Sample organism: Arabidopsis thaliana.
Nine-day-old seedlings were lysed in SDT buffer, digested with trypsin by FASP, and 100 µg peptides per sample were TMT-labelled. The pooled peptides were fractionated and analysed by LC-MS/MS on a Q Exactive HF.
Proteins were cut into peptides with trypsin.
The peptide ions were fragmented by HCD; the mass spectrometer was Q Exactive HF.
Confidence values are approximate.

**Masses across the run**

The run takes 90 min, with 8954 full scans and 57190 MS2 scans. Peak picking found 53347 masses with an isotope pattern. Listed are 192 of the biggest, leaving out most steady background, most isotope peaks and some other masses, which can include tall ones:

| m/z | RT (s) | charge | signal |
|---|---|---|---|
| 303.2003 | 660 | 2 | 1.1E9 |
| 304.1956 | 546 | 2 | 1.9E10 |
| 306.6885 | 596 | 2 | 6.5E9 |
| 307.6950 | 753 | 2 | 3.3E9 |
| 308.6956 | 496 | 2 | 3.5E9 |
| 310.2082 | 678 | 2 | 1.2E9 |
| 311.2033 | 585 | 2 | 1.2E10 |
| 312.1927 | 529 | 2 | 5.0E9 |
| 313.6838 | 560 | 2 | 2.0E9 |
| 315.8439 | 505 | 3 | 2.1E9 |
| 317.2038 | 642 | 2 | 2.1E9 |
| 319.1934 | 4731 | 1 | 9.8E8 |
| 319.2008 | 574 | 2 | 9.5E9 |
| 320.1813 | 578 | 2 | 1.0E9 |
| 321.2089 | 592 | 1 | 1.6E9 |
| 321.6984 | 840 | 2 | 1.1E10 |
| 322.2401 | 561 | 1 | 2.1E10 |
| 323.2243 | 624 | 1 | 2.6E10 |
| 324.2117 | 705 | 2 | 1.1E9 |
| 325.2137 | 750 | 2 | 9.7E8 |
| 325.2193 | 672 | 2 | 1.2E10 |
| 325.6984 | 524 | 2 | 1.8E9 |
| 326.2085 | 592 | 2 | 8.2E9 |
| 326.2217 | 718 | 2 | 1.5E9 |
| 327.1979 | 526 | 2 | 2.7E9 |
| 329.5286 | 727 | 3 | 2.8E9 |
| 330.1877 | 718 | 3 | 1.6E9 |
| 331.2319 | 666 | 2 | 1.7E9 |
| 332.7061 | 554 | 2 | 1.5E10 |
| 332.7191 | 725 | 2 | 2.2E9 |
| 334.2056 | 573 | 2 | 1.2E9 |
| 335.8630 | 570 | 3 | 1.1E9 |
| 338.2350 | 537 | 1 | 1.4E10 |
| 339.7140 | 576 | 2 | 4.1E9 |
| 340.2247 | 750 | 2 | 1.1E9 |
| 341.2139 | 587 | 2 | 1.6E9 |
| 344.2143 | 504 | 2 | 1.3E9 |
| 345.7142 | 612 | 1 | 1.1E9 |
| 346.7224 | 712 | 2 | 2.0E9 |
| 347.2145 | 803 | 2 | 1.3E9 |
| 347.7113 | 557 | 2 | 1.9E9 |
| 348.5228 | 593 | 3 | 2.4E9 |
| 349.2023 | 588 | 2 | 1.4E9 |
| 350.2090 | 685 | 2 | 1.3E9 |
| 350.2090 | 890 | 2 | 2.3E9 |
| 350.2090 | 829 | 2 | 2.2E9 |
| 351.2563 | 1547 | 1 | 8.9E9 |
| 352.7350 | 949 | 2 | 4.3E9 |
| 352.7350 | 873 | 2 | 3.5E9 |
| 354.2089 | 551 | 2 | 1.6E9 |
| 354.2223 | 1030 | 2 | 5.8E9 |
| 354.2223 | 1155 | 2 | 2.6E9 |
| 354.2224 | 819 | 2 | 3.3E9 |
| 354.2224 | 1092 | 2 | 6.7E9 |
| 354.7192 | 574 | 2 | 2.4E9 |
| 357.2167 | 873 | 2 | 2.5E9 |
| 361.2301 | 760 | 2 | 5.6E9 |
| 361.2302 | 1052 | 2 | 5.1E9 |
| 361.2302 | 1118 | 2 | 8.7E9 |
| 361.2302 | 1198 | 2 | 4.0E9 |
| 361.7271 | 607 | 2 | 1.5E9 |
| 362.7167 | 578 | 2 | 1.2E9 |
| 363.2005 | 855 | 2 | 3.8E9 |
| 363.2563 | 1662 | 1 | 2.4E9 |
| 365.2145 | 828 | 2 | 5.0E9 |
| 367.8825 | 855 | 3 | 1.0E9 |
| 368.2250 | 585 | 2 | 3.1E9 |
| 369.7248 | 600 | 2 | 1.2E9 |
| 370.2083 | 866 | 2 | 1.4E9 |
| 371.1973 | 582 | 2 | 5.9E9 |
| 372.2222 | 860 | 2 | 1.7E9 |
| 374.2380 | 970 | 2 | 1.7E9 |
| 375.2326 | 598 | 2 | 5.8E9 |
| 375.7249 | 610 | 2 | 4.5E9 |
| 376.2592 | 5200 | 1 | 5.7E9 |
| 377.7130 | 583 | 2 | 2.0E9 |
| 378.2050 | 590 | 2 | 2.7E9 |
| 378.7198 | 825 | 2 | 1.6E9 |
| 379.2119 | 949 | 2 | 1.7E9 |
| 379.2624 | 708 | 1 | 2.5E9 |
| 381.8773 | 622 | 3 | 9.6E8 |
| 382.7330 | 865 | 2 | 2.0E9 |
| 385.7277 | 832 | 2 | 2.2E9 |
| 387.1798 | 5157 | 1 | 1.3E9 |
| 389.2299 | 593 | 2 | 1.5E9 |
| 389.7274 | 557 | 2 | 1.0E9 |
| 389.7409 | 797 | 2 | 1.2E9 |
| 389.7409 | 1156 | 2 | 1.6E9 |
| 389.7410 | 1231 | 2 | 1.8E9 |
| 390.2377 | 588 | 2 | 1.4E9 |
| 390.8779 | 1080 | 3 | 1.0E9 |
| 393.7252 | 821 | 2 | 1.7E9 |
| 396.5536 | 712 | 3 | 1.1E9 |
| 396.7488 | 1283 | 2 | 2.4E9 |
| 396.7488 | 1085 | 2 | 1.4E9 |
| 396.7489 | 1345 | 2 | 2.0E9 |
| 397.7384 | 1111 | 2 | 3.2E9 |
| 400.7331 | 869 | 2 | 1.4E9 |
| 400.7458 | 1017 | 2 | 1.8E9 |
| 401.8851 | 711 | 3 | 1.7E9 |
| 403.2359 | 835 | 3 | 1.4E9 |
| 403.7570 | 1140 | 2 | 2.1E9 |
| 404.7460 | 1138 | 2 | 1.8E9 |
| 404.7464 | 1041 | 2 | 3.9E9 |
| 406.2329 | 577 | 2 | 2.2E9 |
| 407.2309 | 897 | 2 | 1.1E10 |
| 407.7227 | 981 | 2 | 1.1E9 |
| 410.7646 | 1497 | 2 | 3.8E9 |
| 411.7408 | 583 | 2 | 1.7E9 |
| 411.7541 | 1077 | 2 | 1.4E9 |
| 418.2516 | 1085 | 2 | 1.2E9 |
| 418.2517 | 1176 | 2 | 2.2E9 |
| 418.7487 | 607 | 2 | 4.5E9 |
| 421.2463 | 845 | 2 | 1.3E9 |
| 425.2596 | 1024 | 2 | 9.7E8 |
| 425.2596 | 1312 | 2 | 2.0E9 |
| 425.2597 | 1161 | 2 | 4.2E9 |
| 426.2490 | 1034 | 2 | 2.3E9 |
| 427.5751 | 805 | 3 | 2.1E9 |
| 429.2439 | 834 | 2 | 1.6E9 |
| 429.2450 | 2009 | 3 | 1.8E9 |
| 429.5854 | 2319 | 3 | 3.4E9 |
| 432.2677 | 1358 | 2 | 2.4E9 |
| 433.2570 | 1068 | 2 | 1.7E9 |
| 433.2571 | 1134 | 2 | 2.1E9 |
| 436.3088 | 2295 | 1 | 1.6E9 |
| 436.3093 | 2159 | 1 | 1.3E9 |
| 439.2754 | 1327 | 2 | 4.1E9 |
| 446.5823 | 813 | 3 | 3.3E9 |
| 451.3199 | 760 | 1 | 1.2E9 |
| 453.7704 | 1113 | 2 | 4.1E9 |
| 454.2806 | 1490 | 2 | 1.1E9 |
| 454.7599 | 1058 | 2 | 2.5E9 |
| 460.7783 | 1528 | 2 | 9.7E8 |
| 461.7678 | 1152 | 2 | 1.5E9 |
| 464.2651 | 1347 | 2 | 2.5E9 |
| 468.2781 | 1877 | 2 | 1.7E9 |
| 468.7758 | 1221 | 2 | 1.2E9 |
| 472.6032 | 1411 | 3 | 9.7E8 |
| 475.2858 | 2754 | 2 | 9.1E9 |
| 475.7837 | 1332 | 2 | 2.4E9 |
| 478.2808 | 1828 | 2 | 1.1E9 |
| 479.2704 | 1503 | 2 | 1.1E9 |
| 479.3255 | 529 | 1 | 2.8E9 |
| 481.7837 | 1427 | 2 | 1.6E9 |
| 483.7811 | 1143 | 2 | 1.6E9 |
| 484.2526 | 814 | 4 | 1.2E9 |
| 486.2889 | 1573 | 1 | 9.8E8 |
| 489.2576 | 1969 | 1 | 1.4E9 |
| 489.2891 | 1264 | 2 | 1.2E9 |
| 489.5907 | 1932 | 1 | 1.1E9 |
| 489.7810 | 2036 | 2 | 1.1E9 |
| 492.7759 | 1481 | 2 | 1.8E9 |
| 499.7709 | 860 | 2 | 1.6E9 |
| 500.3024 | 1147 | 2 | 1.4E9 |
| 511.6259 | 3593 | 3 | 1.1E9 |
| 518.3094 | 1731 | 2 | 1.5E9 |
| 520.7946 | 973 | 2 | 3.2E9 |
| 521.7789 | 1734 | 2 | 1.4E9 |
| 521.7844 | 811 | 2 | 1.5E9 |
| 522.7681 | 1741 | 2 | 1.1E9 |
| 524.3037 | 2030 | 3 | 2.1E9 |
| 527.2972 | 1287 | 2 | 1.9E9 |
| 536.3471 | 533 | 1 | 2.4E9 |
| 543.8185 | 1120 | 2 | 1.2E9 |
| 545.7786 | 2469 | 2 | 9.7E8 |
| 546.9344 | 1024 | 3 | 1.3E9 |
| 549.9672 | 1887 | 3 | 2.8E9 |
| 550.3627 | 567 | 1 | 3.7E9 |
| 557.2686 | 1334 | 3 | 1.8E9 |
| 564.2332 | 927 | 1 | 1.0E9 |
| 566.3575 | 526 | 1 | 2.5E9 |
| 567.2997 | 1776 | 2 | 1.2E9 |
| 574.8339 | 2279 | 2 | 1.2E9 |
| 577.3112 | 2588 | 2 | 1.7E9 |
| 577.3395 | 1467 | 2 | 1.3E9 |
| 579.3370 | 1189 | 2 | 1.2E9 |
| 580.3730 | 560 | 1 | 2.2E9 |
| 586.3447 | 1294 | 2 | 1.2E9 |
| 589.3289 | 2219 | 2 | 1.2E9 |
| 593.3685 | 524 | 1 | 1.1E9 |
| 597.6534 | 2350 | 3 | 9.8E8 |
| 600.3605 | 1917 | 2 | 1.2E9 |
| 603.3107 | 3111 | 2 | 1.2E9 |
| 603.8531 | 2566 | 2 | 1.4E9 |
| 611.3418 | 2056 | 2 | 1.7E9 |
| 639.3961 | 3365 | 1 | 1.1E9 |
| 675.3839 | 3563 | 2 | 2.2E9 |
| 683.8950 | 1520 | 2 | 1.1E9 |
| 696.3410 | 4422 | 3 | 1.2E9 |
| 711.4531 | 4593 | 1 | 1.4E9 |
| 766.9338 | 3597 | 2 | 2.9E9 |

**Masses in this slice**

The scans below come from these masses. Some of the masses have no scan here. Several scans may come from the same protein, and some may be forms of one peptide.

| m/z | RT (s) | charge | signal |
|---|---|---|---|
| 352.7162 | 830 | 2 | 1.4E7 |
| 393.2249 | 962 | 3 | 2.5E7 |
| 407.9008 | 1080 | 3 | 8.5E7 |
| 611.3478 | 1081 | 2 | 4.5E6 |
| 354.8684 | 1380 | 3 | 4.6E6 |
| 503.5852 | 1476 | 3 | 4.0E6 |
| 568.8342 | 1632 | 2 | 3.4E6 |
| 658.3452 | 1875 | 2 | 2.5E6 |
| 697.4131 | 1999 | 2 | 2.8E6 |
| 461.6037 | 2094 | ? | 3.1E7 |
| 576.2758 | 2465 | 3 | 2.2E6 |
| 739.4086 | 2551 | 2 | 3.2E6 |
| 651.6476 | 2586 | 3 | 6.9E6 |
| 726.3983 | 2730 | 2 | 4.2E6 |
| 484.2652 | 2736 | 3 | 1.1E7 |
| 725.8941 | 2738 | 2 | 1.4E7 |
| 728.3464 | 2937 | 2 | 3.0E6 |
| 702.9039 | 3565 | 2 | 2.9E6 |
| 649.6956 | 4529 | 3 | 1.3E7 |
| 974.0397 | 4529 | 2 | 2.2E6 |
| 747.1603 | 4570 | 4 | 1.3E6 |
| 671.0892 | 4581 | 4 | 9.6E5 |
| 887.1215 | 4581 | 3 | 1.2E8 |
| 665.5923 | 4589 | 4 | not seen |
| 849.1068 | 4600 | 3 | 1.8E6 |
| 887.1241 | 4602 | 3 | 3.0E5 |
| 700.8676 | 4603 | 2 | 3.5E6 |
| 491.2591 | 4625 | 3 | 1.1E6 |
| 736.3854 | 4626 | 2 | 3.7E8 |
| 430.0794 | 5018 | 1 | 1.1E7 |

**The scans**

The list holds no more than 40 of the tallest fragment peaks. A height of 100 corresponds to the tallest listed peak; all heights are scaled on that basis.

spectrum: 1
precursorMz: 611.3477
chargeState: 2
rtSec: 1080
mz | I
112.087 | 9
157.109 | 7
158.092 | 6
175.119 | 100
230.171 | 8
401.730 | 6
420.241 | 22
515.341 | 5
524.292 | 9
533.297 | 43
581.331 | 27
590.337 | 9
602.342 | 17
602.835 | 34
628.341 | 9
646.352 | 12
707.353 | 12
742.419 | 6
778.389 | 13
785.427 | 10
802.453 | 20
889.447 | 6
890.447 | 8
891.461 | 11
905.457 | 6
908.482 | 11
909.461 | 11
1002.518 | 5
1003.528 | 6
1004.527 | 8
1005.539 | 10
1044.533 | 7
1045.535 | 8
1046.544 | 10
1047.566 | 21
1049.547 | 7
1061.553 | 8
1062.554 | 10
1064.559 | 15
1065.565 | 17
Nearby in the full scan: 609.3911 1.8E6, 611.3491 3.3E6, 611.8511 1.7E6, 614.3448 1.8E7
Putative IDs:
* (tmtpro)-DTGEALRR - 0.98
From: Pyridoxal 5'-phosphate synthase-like subunit PDX1.2 (PDX12, Q9ZNR6)
Matched peaks: 112.087 (imm. R-NH3) | 157.109 (y1-H2O) | 158.092 (y1-NH3) | 175.119 (y1) | 401.730 (y7++) | 420.241 (b1) | 515.341 (y4) | 524.292 (b7++) | 602.342 (prec-H2O++) | 602.835 (prec-NH3++) | 707.353 (b4) | 778.389 (b5) | 785.427 (y7-NH3) | 802.453 (y7) | 1047.566 (b7)

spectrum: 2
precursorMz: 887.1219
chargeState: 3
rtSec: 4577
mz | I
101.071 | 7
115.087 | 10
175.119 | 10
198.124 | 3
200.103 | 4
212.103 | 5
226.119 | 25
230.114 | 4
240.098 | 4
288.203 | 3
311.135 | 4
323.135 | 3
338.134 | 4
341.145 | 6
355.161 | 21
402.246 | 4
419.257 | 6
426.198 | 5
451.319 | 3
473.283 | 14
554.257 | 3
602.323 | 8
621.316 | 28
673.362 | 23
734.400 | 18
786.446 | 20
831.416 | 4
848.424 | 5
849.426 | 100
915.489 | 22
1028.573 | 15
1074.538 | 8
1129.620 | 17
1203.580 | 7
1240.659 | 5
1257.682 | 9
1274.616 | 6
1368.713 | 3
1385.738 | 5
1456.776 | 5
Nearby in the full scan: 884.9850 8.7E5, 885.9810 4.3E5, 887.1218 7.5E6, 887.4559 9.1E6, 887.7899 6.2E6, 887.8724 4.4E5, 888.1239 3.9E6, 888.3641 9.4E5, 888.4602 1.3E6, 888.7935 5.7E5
Putative IDs:
* (tmtpro)-NSDIDPQEAQQTLEIAEANLR - 0.99
From: ATP synthase epsilon chain, chloroplastic (atpE, P09468)
Matched peaks: 101.071 (imm. Q) | 175.119 (y1) | 198.124 (internal-PQ-CO) | 200.103 (internal-AQ) | 212.103 (internal-QT-H2O) | 226.119 (internal-PQ) | 230.114 (internal-QT) | 288.203 (y2) | 341.145 (internal-DPQ) | 355.161 (internal-PQE) | 402.246 (y3) | 419.257 (b1) | 426.198 (internal-PQEA) | 473.283 (y4) | 554.257 (internal-PQEAQ) | 602.323 (y5) | 621.316 (b3) | 673.362 (y6) | 734.400 (b4) | 786.446 (y7) | 831.416 (b5-H2O) | 849.426 (b5) | 915.489 (y8) | 1028.573 (y9) | 1074.538 (b7) | 1129.620 (y10) | 1203.580 (b8) | 1240.659 (y11-NH3) | 1257.682 (y11) | 1274.616 (b9) | 1368.713 (y12-NH3) | 1385.738 (y12) | 1456.776 (y13)

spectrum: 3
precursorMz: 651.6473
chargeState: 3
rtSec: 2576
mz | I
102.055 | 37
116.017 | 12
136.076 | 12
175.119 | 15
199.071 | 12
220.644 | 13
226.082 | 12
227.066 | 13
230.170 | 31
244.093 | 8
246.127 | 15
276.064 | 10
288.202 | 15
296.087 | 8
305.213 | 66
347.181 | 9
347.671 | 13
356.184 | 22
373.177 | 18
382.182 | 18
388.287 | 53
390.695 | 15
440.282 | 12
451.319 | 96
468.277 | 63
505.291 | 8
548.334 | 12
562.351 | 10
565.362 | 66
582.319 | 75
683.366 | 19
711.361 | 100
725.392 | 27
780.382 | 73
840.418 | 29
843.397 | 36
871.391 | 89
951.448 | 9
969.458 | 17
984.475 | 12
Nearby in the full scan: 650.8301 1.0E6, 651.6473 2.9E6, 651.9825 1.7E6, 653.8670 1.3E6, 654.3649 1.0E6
Putative IDs:
* (tmtpro)-YNEC(cam)IEDC(cam)NK(tmtpro) - 0.99
From: Hsp70-Hsp90 organizing protein 1 (HOP1, Q9LNB6)
Matched peaks: 102.055 (imm. E) | 136.076 (imm. Y) | 226.082 (internal-NE-H2O) | 244.093 (internal-NE) | 276.064 (internal-DC(cam)) | 305.213 (tag ion) | 440.282 (a1) | 451.319 (y1) | 468.277 (b1) | 548.334 (y2-NH3) | 565.362 (y2) | 582.319 (b2) | 683.366 (a3) | 711.361 (b3) | 725.392 (y3) | 840.418 (y4) | 843.397 (a4) | 871.391 (b4) | 951.448 (y5-H2O) | 969.458 (y5) | 984.475 (b5)

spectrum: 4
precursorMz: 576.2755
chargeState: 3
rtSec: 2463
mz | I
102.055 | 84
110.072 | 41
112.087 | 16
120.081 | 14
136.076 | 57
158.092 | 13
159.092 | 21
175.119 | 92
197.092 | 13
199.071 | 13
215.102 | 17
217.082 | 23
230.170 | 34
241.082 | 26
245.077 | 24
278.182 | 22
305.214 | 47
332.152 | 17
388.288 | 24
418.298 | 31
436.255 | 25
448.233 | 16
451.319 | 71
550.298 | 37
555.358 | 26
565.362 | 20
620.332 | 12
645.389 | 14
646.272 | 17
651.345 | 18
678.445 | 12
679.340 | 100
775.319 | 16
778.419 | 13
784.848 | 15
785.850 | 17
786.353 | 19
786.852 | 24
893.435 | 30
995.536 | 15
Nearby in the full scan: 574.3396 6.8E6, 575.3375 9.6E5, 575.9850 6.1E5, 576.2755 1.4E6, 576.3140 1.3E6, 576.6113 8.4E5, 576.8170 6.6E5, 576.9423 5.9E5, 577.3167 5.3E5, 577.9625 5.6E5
Putative IDs:
* (tmtpro)-WEESVEGC(cam)RDR - 0.75
From: Phosphoglycerate mutase family protein (At3g60450, A0A1I9LN21), if the peptide is right
Matched peaks: 102.055 (imm. E) | 112.087 (imm. R-NH3) | 158.092 (y1-NH3) | 159.092 (imm. W) | 175.119 (y1) | 305.214 (tag ion) | 332.152 (y5++) | 620.332 (b2) | 646.272 (y5-NH3) | 775.319 (y6-NH3)

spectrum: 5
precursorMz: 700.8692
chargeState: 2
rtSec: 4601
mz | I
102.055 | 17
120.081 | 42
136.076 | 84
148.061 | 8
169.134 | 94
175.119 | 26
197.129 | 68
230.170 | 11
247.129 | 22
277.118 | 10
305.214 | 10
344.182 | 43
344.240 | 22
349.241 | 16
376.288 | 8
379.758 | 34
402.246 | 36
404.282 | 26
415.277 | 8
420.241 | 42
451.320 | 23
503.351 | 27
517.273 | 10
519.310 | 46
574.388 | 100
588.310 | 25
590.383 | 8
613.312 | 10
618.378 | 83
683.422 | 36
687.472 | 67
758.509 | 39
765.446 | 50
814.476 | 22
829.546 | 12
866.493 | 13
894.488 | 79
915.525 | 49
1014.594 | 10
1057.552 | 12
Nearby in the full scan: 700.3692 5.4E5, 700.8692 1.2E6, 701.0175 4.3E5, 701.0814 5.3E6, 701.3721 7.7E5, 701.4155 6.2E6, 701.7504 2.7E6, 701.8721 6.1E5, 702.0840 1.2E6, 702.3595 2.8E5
Putative IDs:
* (tmtpro)-DVVFEYPVE - 0.99
From: Small ribosomal subunit protein eS7x (RPS7C, Q8LD03)
Matched peaks: 102.055 (imm. E) | 120.081 (imm. F) | 136.076 (imm. Y) | 148.061 (y1) | 247.129 (y2) | 305.214 (tag ion) | 344.182 (y3) | 420.241 (b1) | 519.310 (b2) | 590.383 (a3) | 618.378 (b3) | 765.446 (b4) | 866.493 (a5) | 894.488 (b5) | 1057.552 (b6)

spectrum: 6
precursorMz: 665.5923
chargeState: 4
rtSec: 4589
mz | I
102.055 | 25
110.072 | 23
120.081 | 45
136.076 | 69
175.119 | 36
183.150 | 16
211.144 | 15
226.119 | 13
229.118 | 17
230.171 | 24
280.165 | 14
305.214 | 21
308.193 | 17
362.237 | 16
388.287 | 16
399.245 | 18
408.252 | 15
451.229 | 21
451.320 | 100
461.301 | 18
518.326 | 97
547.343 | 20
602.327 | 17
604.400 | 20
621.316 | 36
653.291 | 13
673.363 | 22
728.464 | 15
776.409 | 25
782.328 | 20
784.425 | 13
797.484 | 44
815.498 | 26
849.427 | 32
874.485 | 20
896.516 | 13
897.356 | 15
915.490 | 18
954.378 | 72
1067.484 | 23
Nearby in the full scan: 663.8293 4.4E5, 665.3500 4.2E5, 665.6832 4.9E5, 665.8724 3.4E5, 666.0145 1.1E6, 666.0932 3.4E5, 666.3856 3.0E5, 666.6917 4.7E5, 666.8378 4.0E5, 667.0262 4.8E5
The same neutral mass as scan 2, in a different charge state and at about the same time. Recurring here: scan 2's b3, b5, y1, y5, y6 and y8.
Putative IDs:
* (tmtpro)-NSDIDPQEAQQTLEIAEANLR - 0.90
From: ATP synthase epsilon chain, chloroplastic (atpE, P09468)
Matched peaks: 102.055 (imm. E) | 175.119 (y1) | 305.214 (tag ion) | 602.327 (y5) | 621.316 (b3) | 673.363 (y6) | 849.427 (b5) | 915.490 (y8)

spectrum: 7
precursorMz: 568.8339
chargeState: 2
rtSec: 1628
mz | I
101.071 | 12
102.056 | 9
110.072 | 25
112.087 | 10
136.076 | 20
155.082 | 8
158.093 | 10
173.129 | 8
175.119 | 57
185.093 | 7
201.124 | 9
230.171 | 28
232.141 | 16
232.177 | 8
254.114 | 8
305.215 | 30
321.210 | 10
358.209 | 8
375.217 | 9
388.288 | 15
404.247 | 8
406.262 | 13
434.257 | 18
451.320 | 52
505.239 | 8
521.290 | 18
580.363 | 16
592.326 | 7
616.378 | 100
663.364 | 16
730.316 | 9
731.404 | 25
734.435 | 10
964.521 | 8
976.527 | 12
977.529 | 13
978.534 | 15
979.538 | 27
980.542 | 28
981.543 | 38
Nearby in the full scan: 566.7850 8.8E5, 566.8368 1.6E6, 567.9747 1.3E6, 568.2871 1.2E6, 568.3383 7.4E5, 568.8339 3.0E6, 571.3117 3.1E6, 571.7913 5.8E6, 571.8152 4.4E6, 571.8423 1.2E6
Putative IDs:
* (tmtpro)-TN(deam)AAVTVR - 0.99
From: Hevein-like preproprotein (HEL, P43082)
Matched peaks: 112.087 (imm. R-NH3) | 158.093 (y1-NH3) | 175.119 (y1) | 305.215 (tag ion) | 358.209 (y3-NH3) | 406.262 (b1) | 521.290 (b2) | 592.326 (b3) | 616.378 (y6) | 663.364 (b4) | 731.404 (y7)

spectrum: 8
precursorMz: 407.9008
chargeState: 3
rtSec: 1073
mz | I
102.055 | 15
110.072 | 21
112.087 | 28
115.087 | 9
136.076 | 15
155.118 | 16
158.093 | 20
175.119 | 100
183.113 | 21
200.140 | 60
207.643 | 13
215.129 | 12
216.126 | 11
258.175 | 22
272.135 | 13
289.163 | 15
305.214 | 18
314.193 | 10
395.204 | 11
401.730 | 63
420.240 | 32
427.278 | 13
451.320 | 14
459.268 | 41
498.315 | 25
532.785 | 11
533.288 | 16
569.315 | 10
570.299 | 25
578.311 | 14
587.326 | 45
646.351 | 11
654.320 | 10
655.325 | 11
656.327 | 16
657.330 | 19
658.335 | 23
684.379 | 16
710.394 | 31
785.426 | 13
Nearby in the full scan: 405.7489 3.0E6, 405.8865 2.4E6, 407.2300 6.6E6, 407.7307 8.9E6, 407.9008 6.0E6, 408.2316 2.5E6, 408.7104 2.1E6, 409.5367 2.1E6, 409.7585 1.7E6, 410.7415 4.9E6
The same neutral mass as scan 1, at another charge and at about the same time. Shared peaks include that scan's b1, y1 and y7++.
Putative IDs:
* (tmtpro)-DTGEALRR - 0.99
From: Pyridoxal 5'-phosphate synthase-like subunit PDX1.2 (PDX12, Q9ZNR6)
Matched peaks: 102.055 (imm. E) | 112.087 (imm. R-NH3) | 158.093 (y1-NH3) | 175.119 (y1) | 258.175 (y4++) | 305.214 (tag ion) | 314.193 (y2-NH3) | 401.730 (y7++) | 420.240 (b1) | 427.278 (y3-NH3) | 498.315 (y4-NH3) | 578.311 (b3) | 684.379 (y6-NH3) | 785.426 (y7-NH3)

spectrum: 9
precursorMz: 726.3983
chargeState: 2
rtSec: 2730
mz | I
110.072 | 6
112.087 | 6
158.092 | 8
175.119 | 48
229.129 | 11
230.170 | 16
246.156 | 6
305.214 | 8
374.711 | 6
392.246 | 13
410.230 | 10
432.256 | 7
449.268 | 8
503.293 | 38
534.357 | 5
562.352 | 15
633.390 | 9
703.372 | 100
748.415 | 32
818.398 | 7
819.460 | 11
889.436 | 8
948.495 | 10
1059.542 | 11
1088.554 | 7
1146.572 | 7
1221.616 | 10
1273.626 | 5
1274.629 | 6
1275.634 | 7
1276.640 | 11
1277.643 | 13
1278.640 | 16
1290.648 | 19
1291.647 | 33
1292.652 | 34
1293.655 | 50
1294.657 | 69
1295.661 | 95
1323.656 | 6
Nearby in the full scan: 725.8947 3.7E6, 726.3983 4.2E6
Putative IDs:
* (tmtpro)-SGLADAEASVAR as its M+1 isotope - 0.99
From: Hsp70-Hsp90 organizing protein 1 (HOP1, Q9LNB6)
Matched peaks: 112.087 (imm. R-NH3) | 158.092 (y1-NH3) | 175.119 (y1) | 229.129 (y2-NH3) | 246.156 (y2) | 305.214 (tag ion) | 392.246 (b1) | 432.256 (y4) | 449.268 (b2) | 503.293 (y5) | 534.357 (a3) | 562.352 (b3) | 633.390 (b4) | 703.372 (y7) | 748.415 (b5) | 818.398 (y8) | 819.460 (b6) | 889.436 (y9) | 948.495 (b7) | 1059.542 (y11) | 1088.554 (b9-H2O)

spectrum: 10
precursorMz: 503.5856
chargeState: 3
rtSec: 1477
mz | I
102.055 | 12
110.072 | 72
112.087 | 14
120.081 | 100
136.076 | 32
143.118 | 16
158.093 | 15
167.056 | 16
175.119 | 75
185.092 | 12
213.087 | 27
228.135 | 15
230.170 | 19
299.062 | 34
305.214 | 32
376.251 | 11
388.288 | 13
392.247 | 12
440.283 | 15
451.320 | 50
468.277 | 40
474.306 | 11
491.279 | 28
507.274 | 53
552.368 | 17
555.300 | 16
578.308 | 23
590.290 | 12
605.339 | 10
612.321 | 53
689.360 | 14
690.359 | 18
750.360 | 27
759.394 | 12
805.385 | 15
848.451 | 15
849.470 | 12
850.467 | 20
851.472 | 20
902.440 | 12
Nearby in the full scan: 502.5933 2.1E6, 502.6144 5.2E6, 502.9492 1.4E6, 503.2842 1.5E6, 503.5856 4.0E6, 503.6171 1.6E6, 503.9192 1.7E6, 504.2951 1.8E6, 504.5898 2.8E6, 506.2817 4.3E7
Putative IDs:
* (tmtpro)-SDAN(deam)GFGSGHVR - 0.90
From: Plastid division protein PDV2 (PDV2, Q9XII1)
Matched peaks: 110.072 (imm. H) | 112.087 (imm. R-NH3) | 120.081 (imm. F) | 158.093 (y1-NH3) | 175.119 (y1) | 305.214 (tag ion) | 392.247 (b1) | 507.274 (b2) | 555.300 (y5) | 578.308 (b3) | 612.321 (y6) | 750.360 (b5) | 759.394 (y7)

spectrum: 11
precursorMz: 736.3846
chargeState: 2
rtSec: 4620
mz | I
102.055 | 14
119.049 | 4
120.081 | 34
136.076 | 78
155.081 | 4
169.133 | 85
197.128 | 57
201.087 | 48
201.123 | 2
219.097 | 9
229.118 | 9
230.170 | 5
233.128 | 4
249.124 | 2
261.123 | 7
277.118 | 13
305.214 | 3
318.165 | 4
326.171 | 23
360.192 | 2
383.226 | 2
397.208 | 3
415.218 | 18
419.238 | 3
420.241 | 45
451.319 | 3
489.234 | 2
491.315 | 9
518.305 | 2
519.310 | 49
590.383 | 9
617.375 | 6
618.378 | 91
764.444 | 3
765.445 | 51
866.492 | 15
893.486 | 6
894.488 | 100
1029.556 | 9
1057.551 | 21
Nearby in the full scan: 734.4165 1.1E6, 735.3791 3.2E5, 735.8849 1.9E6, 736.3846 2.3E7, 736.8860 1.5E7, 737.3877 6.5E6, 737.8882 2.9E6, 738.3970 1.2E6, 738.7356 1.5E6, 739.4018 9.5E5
Against scan 5, this peptide measures about 71.03 Da heavier. The peaks in common include scan 5's b1, b2, b3, b4, b5 and b6. Moved by the same mass: that scan's y1 to 219.097 (y2 here), y2 to 318.165 (y3 here), y3 to 415.218 (y4 here).
Putative IDs:
* (tmtpro)-DVVFEYPVEA - 0.99
From: Small ribosomal subunit protein eS7x (RPS7C, Q8LD03)
Matched peaks: 102.055 (imm. E) | 120.081 (imm. F) | 136.076 (imm. Y) | 169.133 (internal-PV-CO) | 197.128 (internal-PV) | 201.087 (y2-H2O) | 201.123 (internal-VE-CO) | 219.097 (y2) | 229.118 (internal-VE) | 233.128 (internal-YP-CO) | 249.124 (internal-FE-CO) | 261.123 (internal-YP) | 277.118 (internal-FE) | 305.214 (tag ion) | 318.165 (y3) | 326.171 (internal-PVE) | 360.192 (internal-YPV) | 397.208 (y4-H2O) | 415.218 (y4) | 420.241 (b1) | 489.234 (internal-EYPV) | 491.315 (a2) | 519.310 (b2) | 590.383 (a3) | 618.378 (b3) | 765.445 (b4) | 866.492 (a5) | 894.488 (b5) | 1029.556 (a6) | 1057.551 (b6)

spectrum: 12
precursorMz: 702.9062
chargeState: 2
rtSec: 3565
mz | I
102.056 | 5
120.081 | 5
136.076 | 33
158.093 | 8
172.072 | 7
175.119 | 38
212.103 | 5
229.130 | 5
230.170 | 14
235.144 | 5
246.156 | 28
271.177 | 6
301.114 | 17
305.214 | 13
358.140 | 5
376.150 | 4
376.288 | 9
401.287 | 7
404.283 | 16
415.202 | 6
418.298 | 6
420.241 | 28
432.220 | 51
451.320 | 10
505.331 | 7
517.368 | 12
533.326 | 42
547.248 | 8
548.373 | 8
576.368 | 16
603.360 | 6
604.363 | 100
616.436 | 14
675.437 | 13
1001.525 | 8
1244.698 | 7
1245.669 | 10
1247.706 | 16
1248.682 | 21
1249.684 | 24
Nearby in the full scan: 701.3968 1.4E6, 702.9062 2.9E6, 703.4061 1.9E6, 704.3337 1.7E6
Putative IDs:
* (tmtpro)-VLVIEDGEAR - 0.99
From: Plastid division protein PDV2 (PDV2, Q9XII1)
Matched peaks: 102.056 (imm. E) | 158.093 (y1-NH3) | 175.119 (y1) | 229.130 (y2-NH3) | 246.156 (y2) | 305.214 (tag ion) | 376.288 (a1) | 404.283 (b1) | 432.220 (y4) | 517.368 (b2) | 547.248 (y5) | 616.436 (b3) | 1001.525 (y9)

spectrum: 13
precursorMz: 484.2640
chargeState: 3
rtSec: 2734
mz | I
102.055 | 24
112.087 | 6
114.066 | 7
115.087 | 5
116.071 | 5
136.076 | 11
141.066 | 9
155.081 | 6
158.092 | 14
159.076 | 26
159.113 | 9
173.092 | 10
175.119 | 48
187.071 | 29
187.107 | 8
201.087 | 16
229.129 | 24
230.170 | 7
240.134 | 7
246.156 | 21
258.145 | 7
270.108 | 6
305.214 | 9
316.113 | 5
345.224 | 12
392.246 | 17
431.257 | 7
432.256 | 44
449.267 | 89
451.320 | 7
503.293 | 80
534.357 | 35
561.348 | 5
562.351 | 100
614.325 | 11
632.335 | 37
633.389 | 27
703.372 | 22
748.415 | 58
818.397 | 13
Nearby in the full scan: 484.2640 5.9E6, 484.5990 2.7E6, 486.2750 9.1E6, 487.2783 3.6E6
Putative IDs:
* (tmtpro)-SGLADAEASVAR - 0.99
From: Hsp70-Hsp90 organizing protein 1 (HOP1, Q9LNB6)
Matched peaks: 102.055 (imm. E) | 112.087 (imm. R-NH3) | 141.066 (internal-AS-H2O) | 158.092 (y1-NH3) | 159.076 (internal-AS) | 159.113 (internal-SV-CO) | 173.092 (internal-AE-CO) | 175.119 (y1) | 187.071 (internal-AD) | 187.107 (internal-SV) | 201.087 (internal-AE) | 229.129 (y2-NH3) | 240.134 (internal-ASV-H2O) | 246.156 (y2) | 258.145 (internal-ASV) | 305.214 (tag ion) | 316.113 (internal-DAE) | 345.224 (y3) | 392.246 (b1) | 431.257 (b2-H2O) | 432.256 (y4) | 449.267 (b2) | 503.293 (y5) | 534.357 (a3) | 562.351 (b3) | 614.325 (y6-H2O) | 632.335 (y6) | 633.389 (b4) | 703.372 (y7) | 748.415 (b5) | 818.397 (y8)

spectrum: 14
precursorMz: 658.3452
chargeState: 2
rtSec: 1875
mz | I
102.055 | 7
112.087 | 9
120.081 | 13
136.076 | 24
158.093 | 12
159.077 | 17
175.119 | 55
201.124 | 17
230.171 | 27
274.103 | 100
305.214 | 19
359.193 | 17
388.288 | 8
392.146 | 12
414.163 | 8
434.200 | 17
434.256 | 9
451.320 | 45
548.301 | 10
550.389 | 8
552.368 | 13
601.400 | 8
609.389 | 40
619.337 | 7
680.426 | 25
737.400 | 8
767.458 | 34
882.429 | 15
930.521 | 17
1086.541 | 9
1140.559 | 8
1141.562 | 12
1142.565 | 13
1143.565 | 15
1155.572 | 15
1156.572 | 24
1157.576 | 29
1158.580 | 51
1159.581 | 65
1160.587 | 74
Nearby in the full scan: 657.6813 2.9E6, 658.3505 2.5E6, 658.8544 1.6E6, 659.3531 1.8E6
Putative IDs:
* (tmtpro)-ETTTFAGER - 0.90
From: Plastid division protein PDV2 (PDV2, Q9XII1)
Matched peaks: 102.055 (imm. E) | 112.087 (imm. R-NH3) | 120.081 (imm. F) | 158.093 (y1-NH3) | 175.119 (y1) | 305.214 (tag ion) | 434.256 (b1) | 737.400 (b4) | 882.429 (y8) | 1141.562 (b8) | 1142.565 (b8 isotope) | 1143.565 (b8 2nd isotope)

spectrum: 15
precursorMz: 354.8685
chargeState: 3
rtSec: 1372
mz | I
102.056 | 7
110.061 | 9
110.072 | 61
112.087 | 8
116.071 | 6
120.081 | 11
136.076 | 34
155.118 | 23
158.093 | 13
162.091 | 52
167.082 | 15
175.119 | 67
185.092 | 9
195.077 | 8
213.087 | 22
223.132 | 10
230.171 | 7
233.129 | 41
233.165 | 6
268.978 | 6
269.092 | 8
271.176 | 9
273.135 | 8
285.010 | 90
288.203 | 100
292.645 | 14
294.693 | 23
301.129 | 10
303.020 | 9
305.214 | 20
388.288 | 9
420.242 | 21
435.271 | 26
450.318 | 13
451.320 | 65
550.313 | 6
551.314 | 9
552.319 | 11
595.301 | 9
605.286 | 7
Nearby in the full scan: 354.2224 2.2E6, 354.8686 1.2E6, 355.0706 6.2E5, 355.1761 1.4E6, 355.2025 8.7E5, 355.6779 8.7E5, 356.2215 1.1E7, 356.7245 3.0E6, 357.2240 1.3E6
Putative IDs: none found

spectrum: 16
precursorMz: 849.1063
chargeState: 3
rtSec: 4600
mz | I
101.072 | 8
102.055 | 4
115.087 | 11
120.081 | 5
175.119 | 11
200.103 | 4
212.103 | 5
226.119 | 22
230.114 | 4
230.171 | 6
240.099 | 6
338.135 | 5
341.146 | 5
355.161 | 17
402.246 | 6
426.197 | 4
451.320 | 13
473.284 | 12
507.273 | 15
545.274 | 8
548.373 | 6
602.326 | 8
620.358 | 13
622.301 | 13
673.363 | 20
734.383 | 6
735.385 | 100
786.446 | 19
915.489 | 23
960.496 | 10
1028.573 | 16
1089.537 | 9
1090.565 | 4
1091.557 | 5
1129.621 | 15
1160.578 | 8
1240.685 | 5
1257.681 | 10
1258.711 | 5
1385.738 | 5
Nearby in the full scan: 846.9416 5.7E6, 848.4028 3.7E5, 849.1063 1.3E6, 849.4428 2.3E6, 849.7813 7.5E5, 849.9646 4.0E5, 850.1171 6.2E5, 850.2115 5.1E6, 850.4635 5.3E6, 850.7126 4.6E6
Relative to scan 6, this peptide measures about 114.04 Da lighter. Shared peaks include that scan's y1, y5, y6 and y8. Moved by the same mass: scan 6's b3 to 507.273 (b2 here), b5 to 735.385 (b4 here).
Putative IDs:
* (tmtpro)-SDIDPQEAQQTLEIAEANLR - 0.99
From: ATP synthase epsilon chain, chloroplastic (atpE, P09468)
Matched peaks: 101.072 (imm. Q) | 102.055 (imm. E) | 175.119 (y1) | 200.103 (internal-AQ) | 212.103 (internal-QT-H2O) | 226.119 (internal-PQ) | 230.114 (internal-QT) | 341.146 (internal-DPQ) | 355.161 (internal-PQE) | 402.246 (y3) | 426.197 (internal-PQEA) | 473.284 (y4) | 507.273 (b2) | 602.326 (y5) | 620.358 (b3) | 673.363 (y6) | 735.385 (b4) | 786.446 (y7) | 915.489 (y8) | 960.496 (b6) | 1028.573 (y9) | 1089.537 (b7) | 1129.621 (y10) | 1160.578 (b8) | 1257.681 (y11) | 1385.738 (y12)

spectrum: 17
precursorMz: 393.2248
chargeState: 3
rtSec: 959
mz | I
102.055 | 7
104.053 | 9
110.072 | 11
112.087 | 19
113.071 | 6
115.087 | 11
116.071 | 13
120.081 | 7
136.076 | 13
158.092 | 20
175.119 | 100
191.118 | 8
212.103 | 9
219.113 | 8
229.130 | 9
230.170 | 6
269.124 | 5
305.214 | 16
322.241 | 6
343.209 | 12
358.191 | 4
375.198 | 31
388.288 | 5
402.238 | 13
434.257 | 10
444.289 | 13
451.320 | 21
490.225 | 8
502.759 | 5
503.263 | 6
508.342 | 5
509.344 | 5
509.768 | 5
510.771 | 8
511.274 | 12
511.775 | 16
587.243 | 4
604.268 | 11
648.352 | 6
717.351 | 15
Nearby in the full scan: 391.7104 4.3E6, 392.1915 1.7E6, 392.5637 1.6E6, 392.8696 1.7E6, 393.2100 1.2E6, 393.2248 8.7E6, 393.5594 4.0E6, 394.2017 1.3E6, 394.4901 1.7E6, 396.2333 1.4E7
Putative IDs:
* (tmtpro)-RLNDAER - 0.99
From: Hsp70-Hsp90 organizing protein 1 (HOP1, Q9LNB6)
Matched peaks: 102.055 (imm. E) | 112.087 (imm. R-NH3) | 158.092 (y1-NH3) | 175.119 (y1) | 305.214 (tag ion) | 375.198 (y3) | 402.238 (b4++) | 490.225 (y4) | 587.243 (y5-NH3) | 604.268 (y5) | 717.351 (y6)

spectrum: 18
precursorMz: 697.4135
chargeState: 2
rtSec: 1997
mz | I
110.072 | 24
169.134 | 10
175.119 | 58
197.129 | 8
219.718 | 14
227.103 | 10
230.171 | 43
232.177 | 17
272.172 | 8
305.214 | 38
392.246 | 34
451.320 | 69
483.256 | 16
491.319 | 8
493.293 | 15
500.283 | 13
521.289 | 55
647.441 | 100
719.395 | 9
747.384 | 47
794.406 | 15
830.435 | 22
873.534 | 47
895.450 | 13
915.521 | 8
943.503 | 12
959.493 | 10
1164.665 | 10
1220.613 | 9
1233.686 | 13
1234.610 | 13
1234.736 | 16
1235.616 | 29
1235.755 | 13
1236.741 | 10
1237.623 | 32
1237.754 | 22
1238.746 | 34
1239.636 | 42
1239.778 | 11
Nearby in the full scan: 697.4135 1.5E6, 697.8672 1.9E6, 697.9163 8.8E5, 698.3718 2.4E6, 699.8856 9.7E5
Putative IDs:
* (tmtpro)-SEPEPVK(tmtpro) - 0.90
From: hypothetical protein (AT9943_LOCUS13182, A0A7G2EV83)
Matched peaks: 305.214 (tag ion) | 392.246 (b1) | 451.320 (y1) | 493.293 (a2) | 521.289 (b2) | 647.441 (y3) | 747.384 (b4) | 873.534 (y5) | 943.503 (b6)
Probable second peptide in the scan: (tmtpro)-MESAATPVER [z=2] - 175.119 (y1) | 500.283 (y4) | 794.406 (b5) | 830.435 (y8) | 895.450 (b6) | 1220.613 (b9)

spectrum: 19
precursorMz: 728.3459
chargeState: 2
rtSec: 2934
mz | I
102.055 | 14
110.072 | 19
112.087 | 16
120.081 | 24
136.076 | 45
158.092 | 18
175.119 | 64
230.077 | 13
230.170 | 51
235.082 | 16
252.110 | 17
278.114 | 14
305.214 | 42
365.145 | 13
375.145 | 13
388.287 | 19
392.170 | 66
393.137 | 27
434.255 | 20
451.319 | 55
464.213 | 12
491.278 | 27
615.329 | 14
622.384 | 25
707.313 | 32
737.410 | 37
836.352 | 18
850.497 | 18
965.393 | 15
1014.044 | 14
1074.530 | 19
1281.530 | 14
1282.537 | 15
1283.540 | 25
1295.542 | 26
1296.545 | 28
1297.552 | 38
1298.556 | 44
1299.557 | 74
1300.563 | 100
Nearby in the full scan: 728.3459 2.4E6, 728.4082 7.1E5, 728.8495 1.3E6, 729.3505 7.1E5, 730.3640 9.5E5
Putative IDs:
* (tmtpro)-WEESVEGC(cam)R - 0.99
From: Phosphoglycerate mutase family protein (At3g60450, A0A1I9LN21)
Matched peaks: 102.055 (imm. E) | 112.087 (imm. R-NH3) | 158.092 (y1-NH3) | 175.119 (y1) | 305.214 (tag ion) | 375.145 (y3-NH3) | 392.170 (y3) | 707.313 (y6) | 836.352 (y7) | 965.393 (y8)

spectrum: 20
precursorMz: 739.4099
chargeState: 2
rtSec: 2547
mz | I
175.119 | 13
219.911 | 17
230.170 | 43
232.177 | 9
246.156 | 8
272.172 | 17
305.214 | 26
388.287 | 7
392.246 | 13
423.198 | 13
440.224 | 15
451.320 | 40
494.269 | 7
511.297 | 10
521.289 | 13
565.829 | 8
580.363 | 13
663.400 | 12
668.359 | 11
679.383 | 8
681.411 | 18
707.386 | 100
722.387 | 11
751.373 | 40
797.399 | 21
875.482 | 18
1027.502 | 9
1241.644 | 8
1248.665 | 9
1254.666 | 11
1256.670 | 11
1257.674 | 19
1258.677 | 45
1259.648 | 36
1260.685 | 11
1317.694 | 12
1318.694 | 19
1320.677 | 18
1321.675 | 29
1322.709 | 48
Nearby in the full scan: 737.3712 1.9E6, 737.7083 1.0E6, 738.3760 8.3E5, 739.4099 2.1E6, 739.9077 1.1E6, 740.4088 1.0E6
Putative IDs:
* (tmtpro)-SEFETEK(tmtpro) - 0.90
From: hypothetical protein (AT9943_LOCUS13182, A0A7G2EV83)
Matched peaks: 305.214 (tag ion) | 392.246 (b1) | 451.320 (y1) | 521.289 (b2) | 580.363 (y2) | 663.400 (y3-H2O) | 668.359 (b3) | 681.411 (y3) | 797.399 (b4)

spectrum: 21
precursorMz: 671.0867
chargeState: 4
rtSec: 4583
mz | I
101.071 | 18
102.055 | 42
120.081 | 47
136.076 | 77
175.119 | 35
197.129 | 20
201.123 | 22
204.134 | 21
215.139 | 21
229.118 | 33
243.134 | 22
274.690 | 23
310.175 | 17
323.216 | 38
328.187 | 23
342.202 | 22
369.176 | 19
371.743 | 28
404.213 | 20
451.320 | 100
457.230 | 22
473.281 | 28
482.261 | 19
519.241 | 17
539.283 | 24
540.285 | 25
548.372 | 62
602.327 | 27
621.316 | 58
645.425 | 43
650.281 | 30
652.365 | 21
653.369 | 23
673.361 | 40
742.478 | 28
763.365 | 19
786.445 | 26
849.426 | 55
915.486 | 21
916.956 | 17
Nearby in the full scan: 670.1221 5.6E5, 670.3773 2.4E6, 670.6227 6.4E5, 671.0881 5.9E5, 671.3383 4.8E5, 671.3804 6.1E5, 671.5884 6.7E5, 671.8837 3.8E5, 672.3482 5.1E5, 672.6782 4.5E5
Putative IDs:
* (tmtpro)-NSDIDPQEAQQTLEIAEANLR with a sodium ion in place of a proton (+21.982 Da); the site is not settled - 0.40
From: ATP synthase epsilon chain, chloroplastic (atpE, P09468), if the peptide is right
Matched peaks: 101.071 (imm. Q) | 102.055 (imm. E) | 175.119 (y1) | 473.281 (y4) | 602.327 (y5) | 621.316 (b3) | 673.361 (y6) | 786.445 (y7) | 849.426 (b5) | 915.486 (y8) | 916.956 (y16++)

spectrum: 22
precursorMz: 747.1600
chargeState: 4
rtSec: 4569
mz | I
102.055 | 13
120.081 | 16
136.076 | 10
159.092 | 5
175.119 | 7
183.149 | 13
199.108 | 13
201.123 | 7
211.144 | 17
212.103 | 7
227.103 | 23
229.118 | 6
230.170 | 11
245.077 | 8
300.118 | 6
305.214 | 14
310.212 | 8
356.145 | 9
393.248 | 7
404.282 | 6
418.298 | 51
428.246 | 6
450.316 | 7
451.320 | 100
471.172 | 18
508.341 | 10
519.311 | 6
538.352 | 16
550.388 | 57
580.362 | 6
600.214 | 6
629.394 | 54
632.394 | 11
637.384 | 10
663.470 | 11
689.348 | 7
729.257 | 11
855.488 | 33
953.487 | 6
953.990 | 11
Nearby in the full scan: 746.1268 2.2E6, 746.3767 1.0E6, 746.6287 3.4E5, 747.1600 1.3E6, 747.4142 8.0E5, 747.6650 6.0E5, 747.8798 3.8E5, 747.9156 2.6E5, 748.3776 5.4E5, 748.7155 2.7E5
Putative IDs:
* (tmtpro)-LPNPEPIVTESLPEEDEEIVK(tmtpro) - 0.90
From: 3-hydroxy-3-methylglutaryl-coenzyme A reductase 1 (HMG1, P14891)
Matched peaks: 102.055 (imm. E) | 183.149 (internal-PI-CO) | 199.108 (internal-PE-CO) | 201.123 (internal-VT) | 211.144 (internal-PI) | 212.103 (internal-PN) | 227.103 (internal-PE) | 245.077 (internal-ED) | 305.214 (tag ion) | 310.212 (internal-PIV) | 356.145 (internal-PEE) | 418.298 (b1) | 451.320 (y1) | 471.172 (internal-PEED) | 550.388 (y2) | 600.214 (internal-PEEDE) | 629.394 (b3) | 663.470 (y3) | 729.257 (internal-PEEDEE) | 855.488 (b5)

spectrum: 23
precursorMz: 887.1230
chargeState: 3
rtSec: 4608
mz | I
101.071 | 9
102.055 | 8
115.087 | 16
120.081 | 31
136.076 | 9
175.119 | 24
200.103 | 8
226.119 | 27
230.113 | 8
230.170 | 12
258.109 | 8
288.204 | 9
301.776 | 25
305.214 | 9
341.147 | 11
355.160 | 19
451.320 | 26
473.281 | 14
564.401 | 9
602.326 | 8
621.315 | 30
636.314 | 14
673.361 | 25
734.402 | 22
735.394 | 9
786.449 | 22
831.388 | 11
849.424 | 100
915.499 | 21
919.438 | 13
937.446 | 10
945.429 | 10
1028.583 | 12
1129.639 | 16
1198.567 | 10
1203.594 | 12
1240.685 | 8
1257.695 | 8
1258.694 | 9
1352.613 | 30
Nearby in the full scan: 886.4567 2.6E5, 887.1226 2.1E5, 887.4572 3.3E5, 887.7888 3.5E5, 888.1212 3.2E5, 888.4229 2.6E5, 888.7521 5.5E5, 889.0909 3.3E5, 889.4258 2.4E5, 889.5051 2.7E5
Same precursor as scan 2. Shared peaks include scan 2's y4, y5, y6, y7, y8, y9, y10 and y11.
Putative IDs:
* (tmtpro)-NSDIDPQEAQQTLEIAEANLR - 0.99
From: ATP synthase epsilon chain, chloroplastic (atpE, P09468)
Matched peaks: 101.071 (imm. Q) | 102.055 (imm. E) | 175.119 (y1) | 200.103 (internal-AQ) | 226.119 (internal-PQ) | 230.113 (internal-QT) | 258.109 (internal-QE) | 288.204 (y2) | 305.214 (tag ion) | 341.147 (internal-DPQ) | 355.160 (internal-PQE) | 473.281 (y4) | 602.326 (y5) | 621.315 (b3) | 673.361 (y6) | 734.402 (b4) | 786.449 (y7) | 849.424 (b5) | 915.499 (y8) | 1028.583 (y9) | 1129.639 (y10) | 1203.594 (b8) | 1257.695 (y11) | 1258.694 (y11 isotope)

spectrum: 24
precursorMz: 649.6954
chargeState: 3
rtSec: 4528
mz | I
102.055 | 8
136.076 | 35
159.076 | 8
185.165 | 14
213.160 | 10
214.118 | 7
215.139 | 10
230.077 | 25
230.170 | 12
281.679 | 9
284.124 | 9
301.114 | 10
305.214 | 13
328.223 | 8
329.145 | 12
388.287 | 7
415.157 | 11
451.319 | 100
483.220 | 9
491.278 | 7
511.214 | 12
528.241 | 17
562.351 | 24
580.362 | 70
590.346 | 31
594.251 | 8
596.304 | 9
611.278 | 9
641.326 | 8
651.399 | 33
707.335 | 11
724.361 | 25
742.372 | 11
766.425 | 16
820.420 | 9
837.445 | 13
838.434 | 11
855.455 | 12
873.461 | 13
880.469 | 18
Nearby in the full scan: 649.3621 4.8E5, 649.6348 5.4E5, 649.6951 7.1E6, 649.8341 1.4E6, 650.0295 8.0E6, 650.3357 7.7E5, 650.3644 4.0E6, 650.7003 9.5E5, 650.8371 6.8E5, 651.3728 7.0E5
Putative IDs:
* IGNNEITILVNDAEK(tmtpro) - 0.99
From: ATP synthase epsilon chain, chloroplastic (atpE, P09468)
Matched peaks: 102.055 (imm. E) | 185.165 (internal-LV-CO) | 213.160 (internal-LV) | 214.118 (internal-VN) | 215.139 (internal-IT) | 230.077 (internal-ND) | 281.679 (y2-H2O++) | 301.114 (internal-NDA) | 305.214 (tag ion) | 328.223 (internal-ITI) | 329.145 (internal-VND) | 415.157 (internal-GNNE) | 451.319 (y1) | 511.214 (b5-NH3) | 528.241 (b5) | 562.351 (y2-H2O) | 580.362 (y2) | 641.326 (b6) | 651.399 (y3) | 724.361 (b7-H2O) | 742.372 (b7) | 766.425 (y4) | 837.445 (b8-H2O) | 838.434 (b8-NH3) | 855.455 (b8) | 880.469 (y5)

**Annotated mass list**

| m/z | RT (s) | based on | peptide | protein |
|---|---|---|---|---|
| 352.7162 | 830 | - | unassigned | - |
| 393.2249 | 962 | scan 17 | (tmtpro)-RLNDAER | HOP1 |
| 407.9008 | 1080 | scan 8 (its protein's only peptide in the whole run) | (tmtpro)-DTGEALRR | PDX12 (rests on one peptide) |
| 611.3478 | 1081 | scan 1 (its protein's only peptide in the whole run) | (tmtpro)-DTGEALRR | PDX12 (rests on one peptide) |
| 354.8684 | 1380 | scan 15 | unassigned | - |
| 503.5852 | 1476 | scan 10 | (tmtpro)-SDAN(deam)GFGSGHVR | PDV2 |
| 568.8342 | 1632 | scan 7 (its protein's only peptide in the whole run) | (tmtpro)-TN(deam)AAVTVR | HEL (rests on one peptide) |
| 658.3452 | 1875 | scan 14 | (tmtpro)-ETTTFAGER | PDV2 |
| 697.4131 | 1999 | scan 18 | (tmtpro)-SEPEPVK(tmtpro) | hypothetical protein (A0A7G2EV83) |
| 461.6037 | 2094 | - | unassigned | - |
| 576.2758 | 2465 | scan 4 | (tmtpro)-WEESVEGC(cam)RDR (uncertain) | Phosphoglycerate mutase family protein (A0A1I9LN21), if the peptide is right |
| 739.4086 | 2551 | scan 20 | (tmtpro)-SEFETEK(tmtpro) | hypothetical protein (A0A7G2EV83) |
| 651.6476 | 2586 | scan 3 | (tmtpro)-YNEC(cam)IEDC(cam)NK(tmtpro) | HOP1 |
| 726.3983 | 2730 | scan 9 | (tmtpro)-SGLADAEASVAR as its M+1 isotope | HOP1 |
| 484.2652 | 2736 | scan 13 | (tmtpro)-SGLADAEASVAR | HOP1 |
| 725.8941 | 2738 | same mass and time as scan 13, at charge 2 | (tmtpro)-SGLADAEASVAR | HOP1 |
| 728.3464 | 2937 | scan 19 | (tmtpro)-WEESVEGC(cam)R | Phosphoglycerate mutase family protein (A0A1I9LN21) |
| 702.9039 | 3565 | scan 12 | (tmtpro)-VLVIEDGEAR | PDV2 |
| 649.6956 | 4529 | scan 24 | IGNNEITILVNDAEK(tmtpro) | atpE |
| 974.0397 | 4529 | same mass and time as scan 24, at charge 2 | IGNNEITILVNDAEK(tmtpro) | atpE |
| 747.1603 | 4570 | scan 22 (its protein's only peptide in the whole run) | (tmtpro)-LPNPEPIVTESLPEEDEEIVK(tmtpro) | HMG1 (rests on one peptide) |
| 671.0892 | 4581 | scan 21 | (tmtpro)-NSDIDPQEAQQTLEIAEANLR plus a sodium ion in place of a proton (+21.982 Da), site not determined (only a guess) | atpE, if the peptide is right |
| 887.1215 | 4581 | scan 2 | (tmtpro)-NSDIDPQEAQQTLEIAEANLR | atpE |
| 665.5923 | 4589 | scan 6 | (tmtpro)-NSDIDPQEAQQTLEIAEANLR | atpE |
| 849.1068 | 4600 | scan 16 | (tmtpro)-SDIDPQEAQQTLEIAEANLR | atpE |
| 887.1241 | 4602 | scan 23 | (tmtpro)-NSDIDPQEAQQTLEIAEANLR | atpE |
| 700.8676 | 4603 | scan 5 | (tmtpro)-DVVFEYPVE | RPS7C |
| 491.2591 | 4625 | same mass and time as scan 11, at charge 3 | (tmtpro)-DVVFEYPVEA | RPS7C |
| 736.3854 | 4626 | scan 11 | (tmtpro)-DVVFEYPVEA | RPS7C |
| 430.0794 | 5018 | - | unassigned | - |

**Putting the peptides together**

- Scans 2, 6, 16, 23 and 24: 3 peptides of ATP synthase epsilon chain, chloroplastic (atpE, P09468). These scans cover residues 69-104 of its 132 residues. Scan 21 may belong here too.
- Scans 3, 9, 13 and 17: 3 peptides of Hsp70-Hsp90 organizing protein 1 (HOP1, Q9LNB6). These scans cover residues 108-119, 294-303 and 361-367 of its 572 residues.
- Scans 5 and 11: 2 peptides of Small ribosomal subunit protein eS7x (RPS7C, Q8LD03). These scans cover residues 181-190 of its 190 residues.
- Scans 10, 12 and 14: 3 peptides of Plastid division protein PDV2 (PDV2, Q9XII1). These scans cover residues 135-143, 181-192 and 273-282 of its 307 residues.
- Scans 18 and 20: 2 peptides of hypothetical protein (AT9943_LOCUS13182, A0A7G2EV83). These scans cover residues 307-313 and 326-332 of its 434 residues.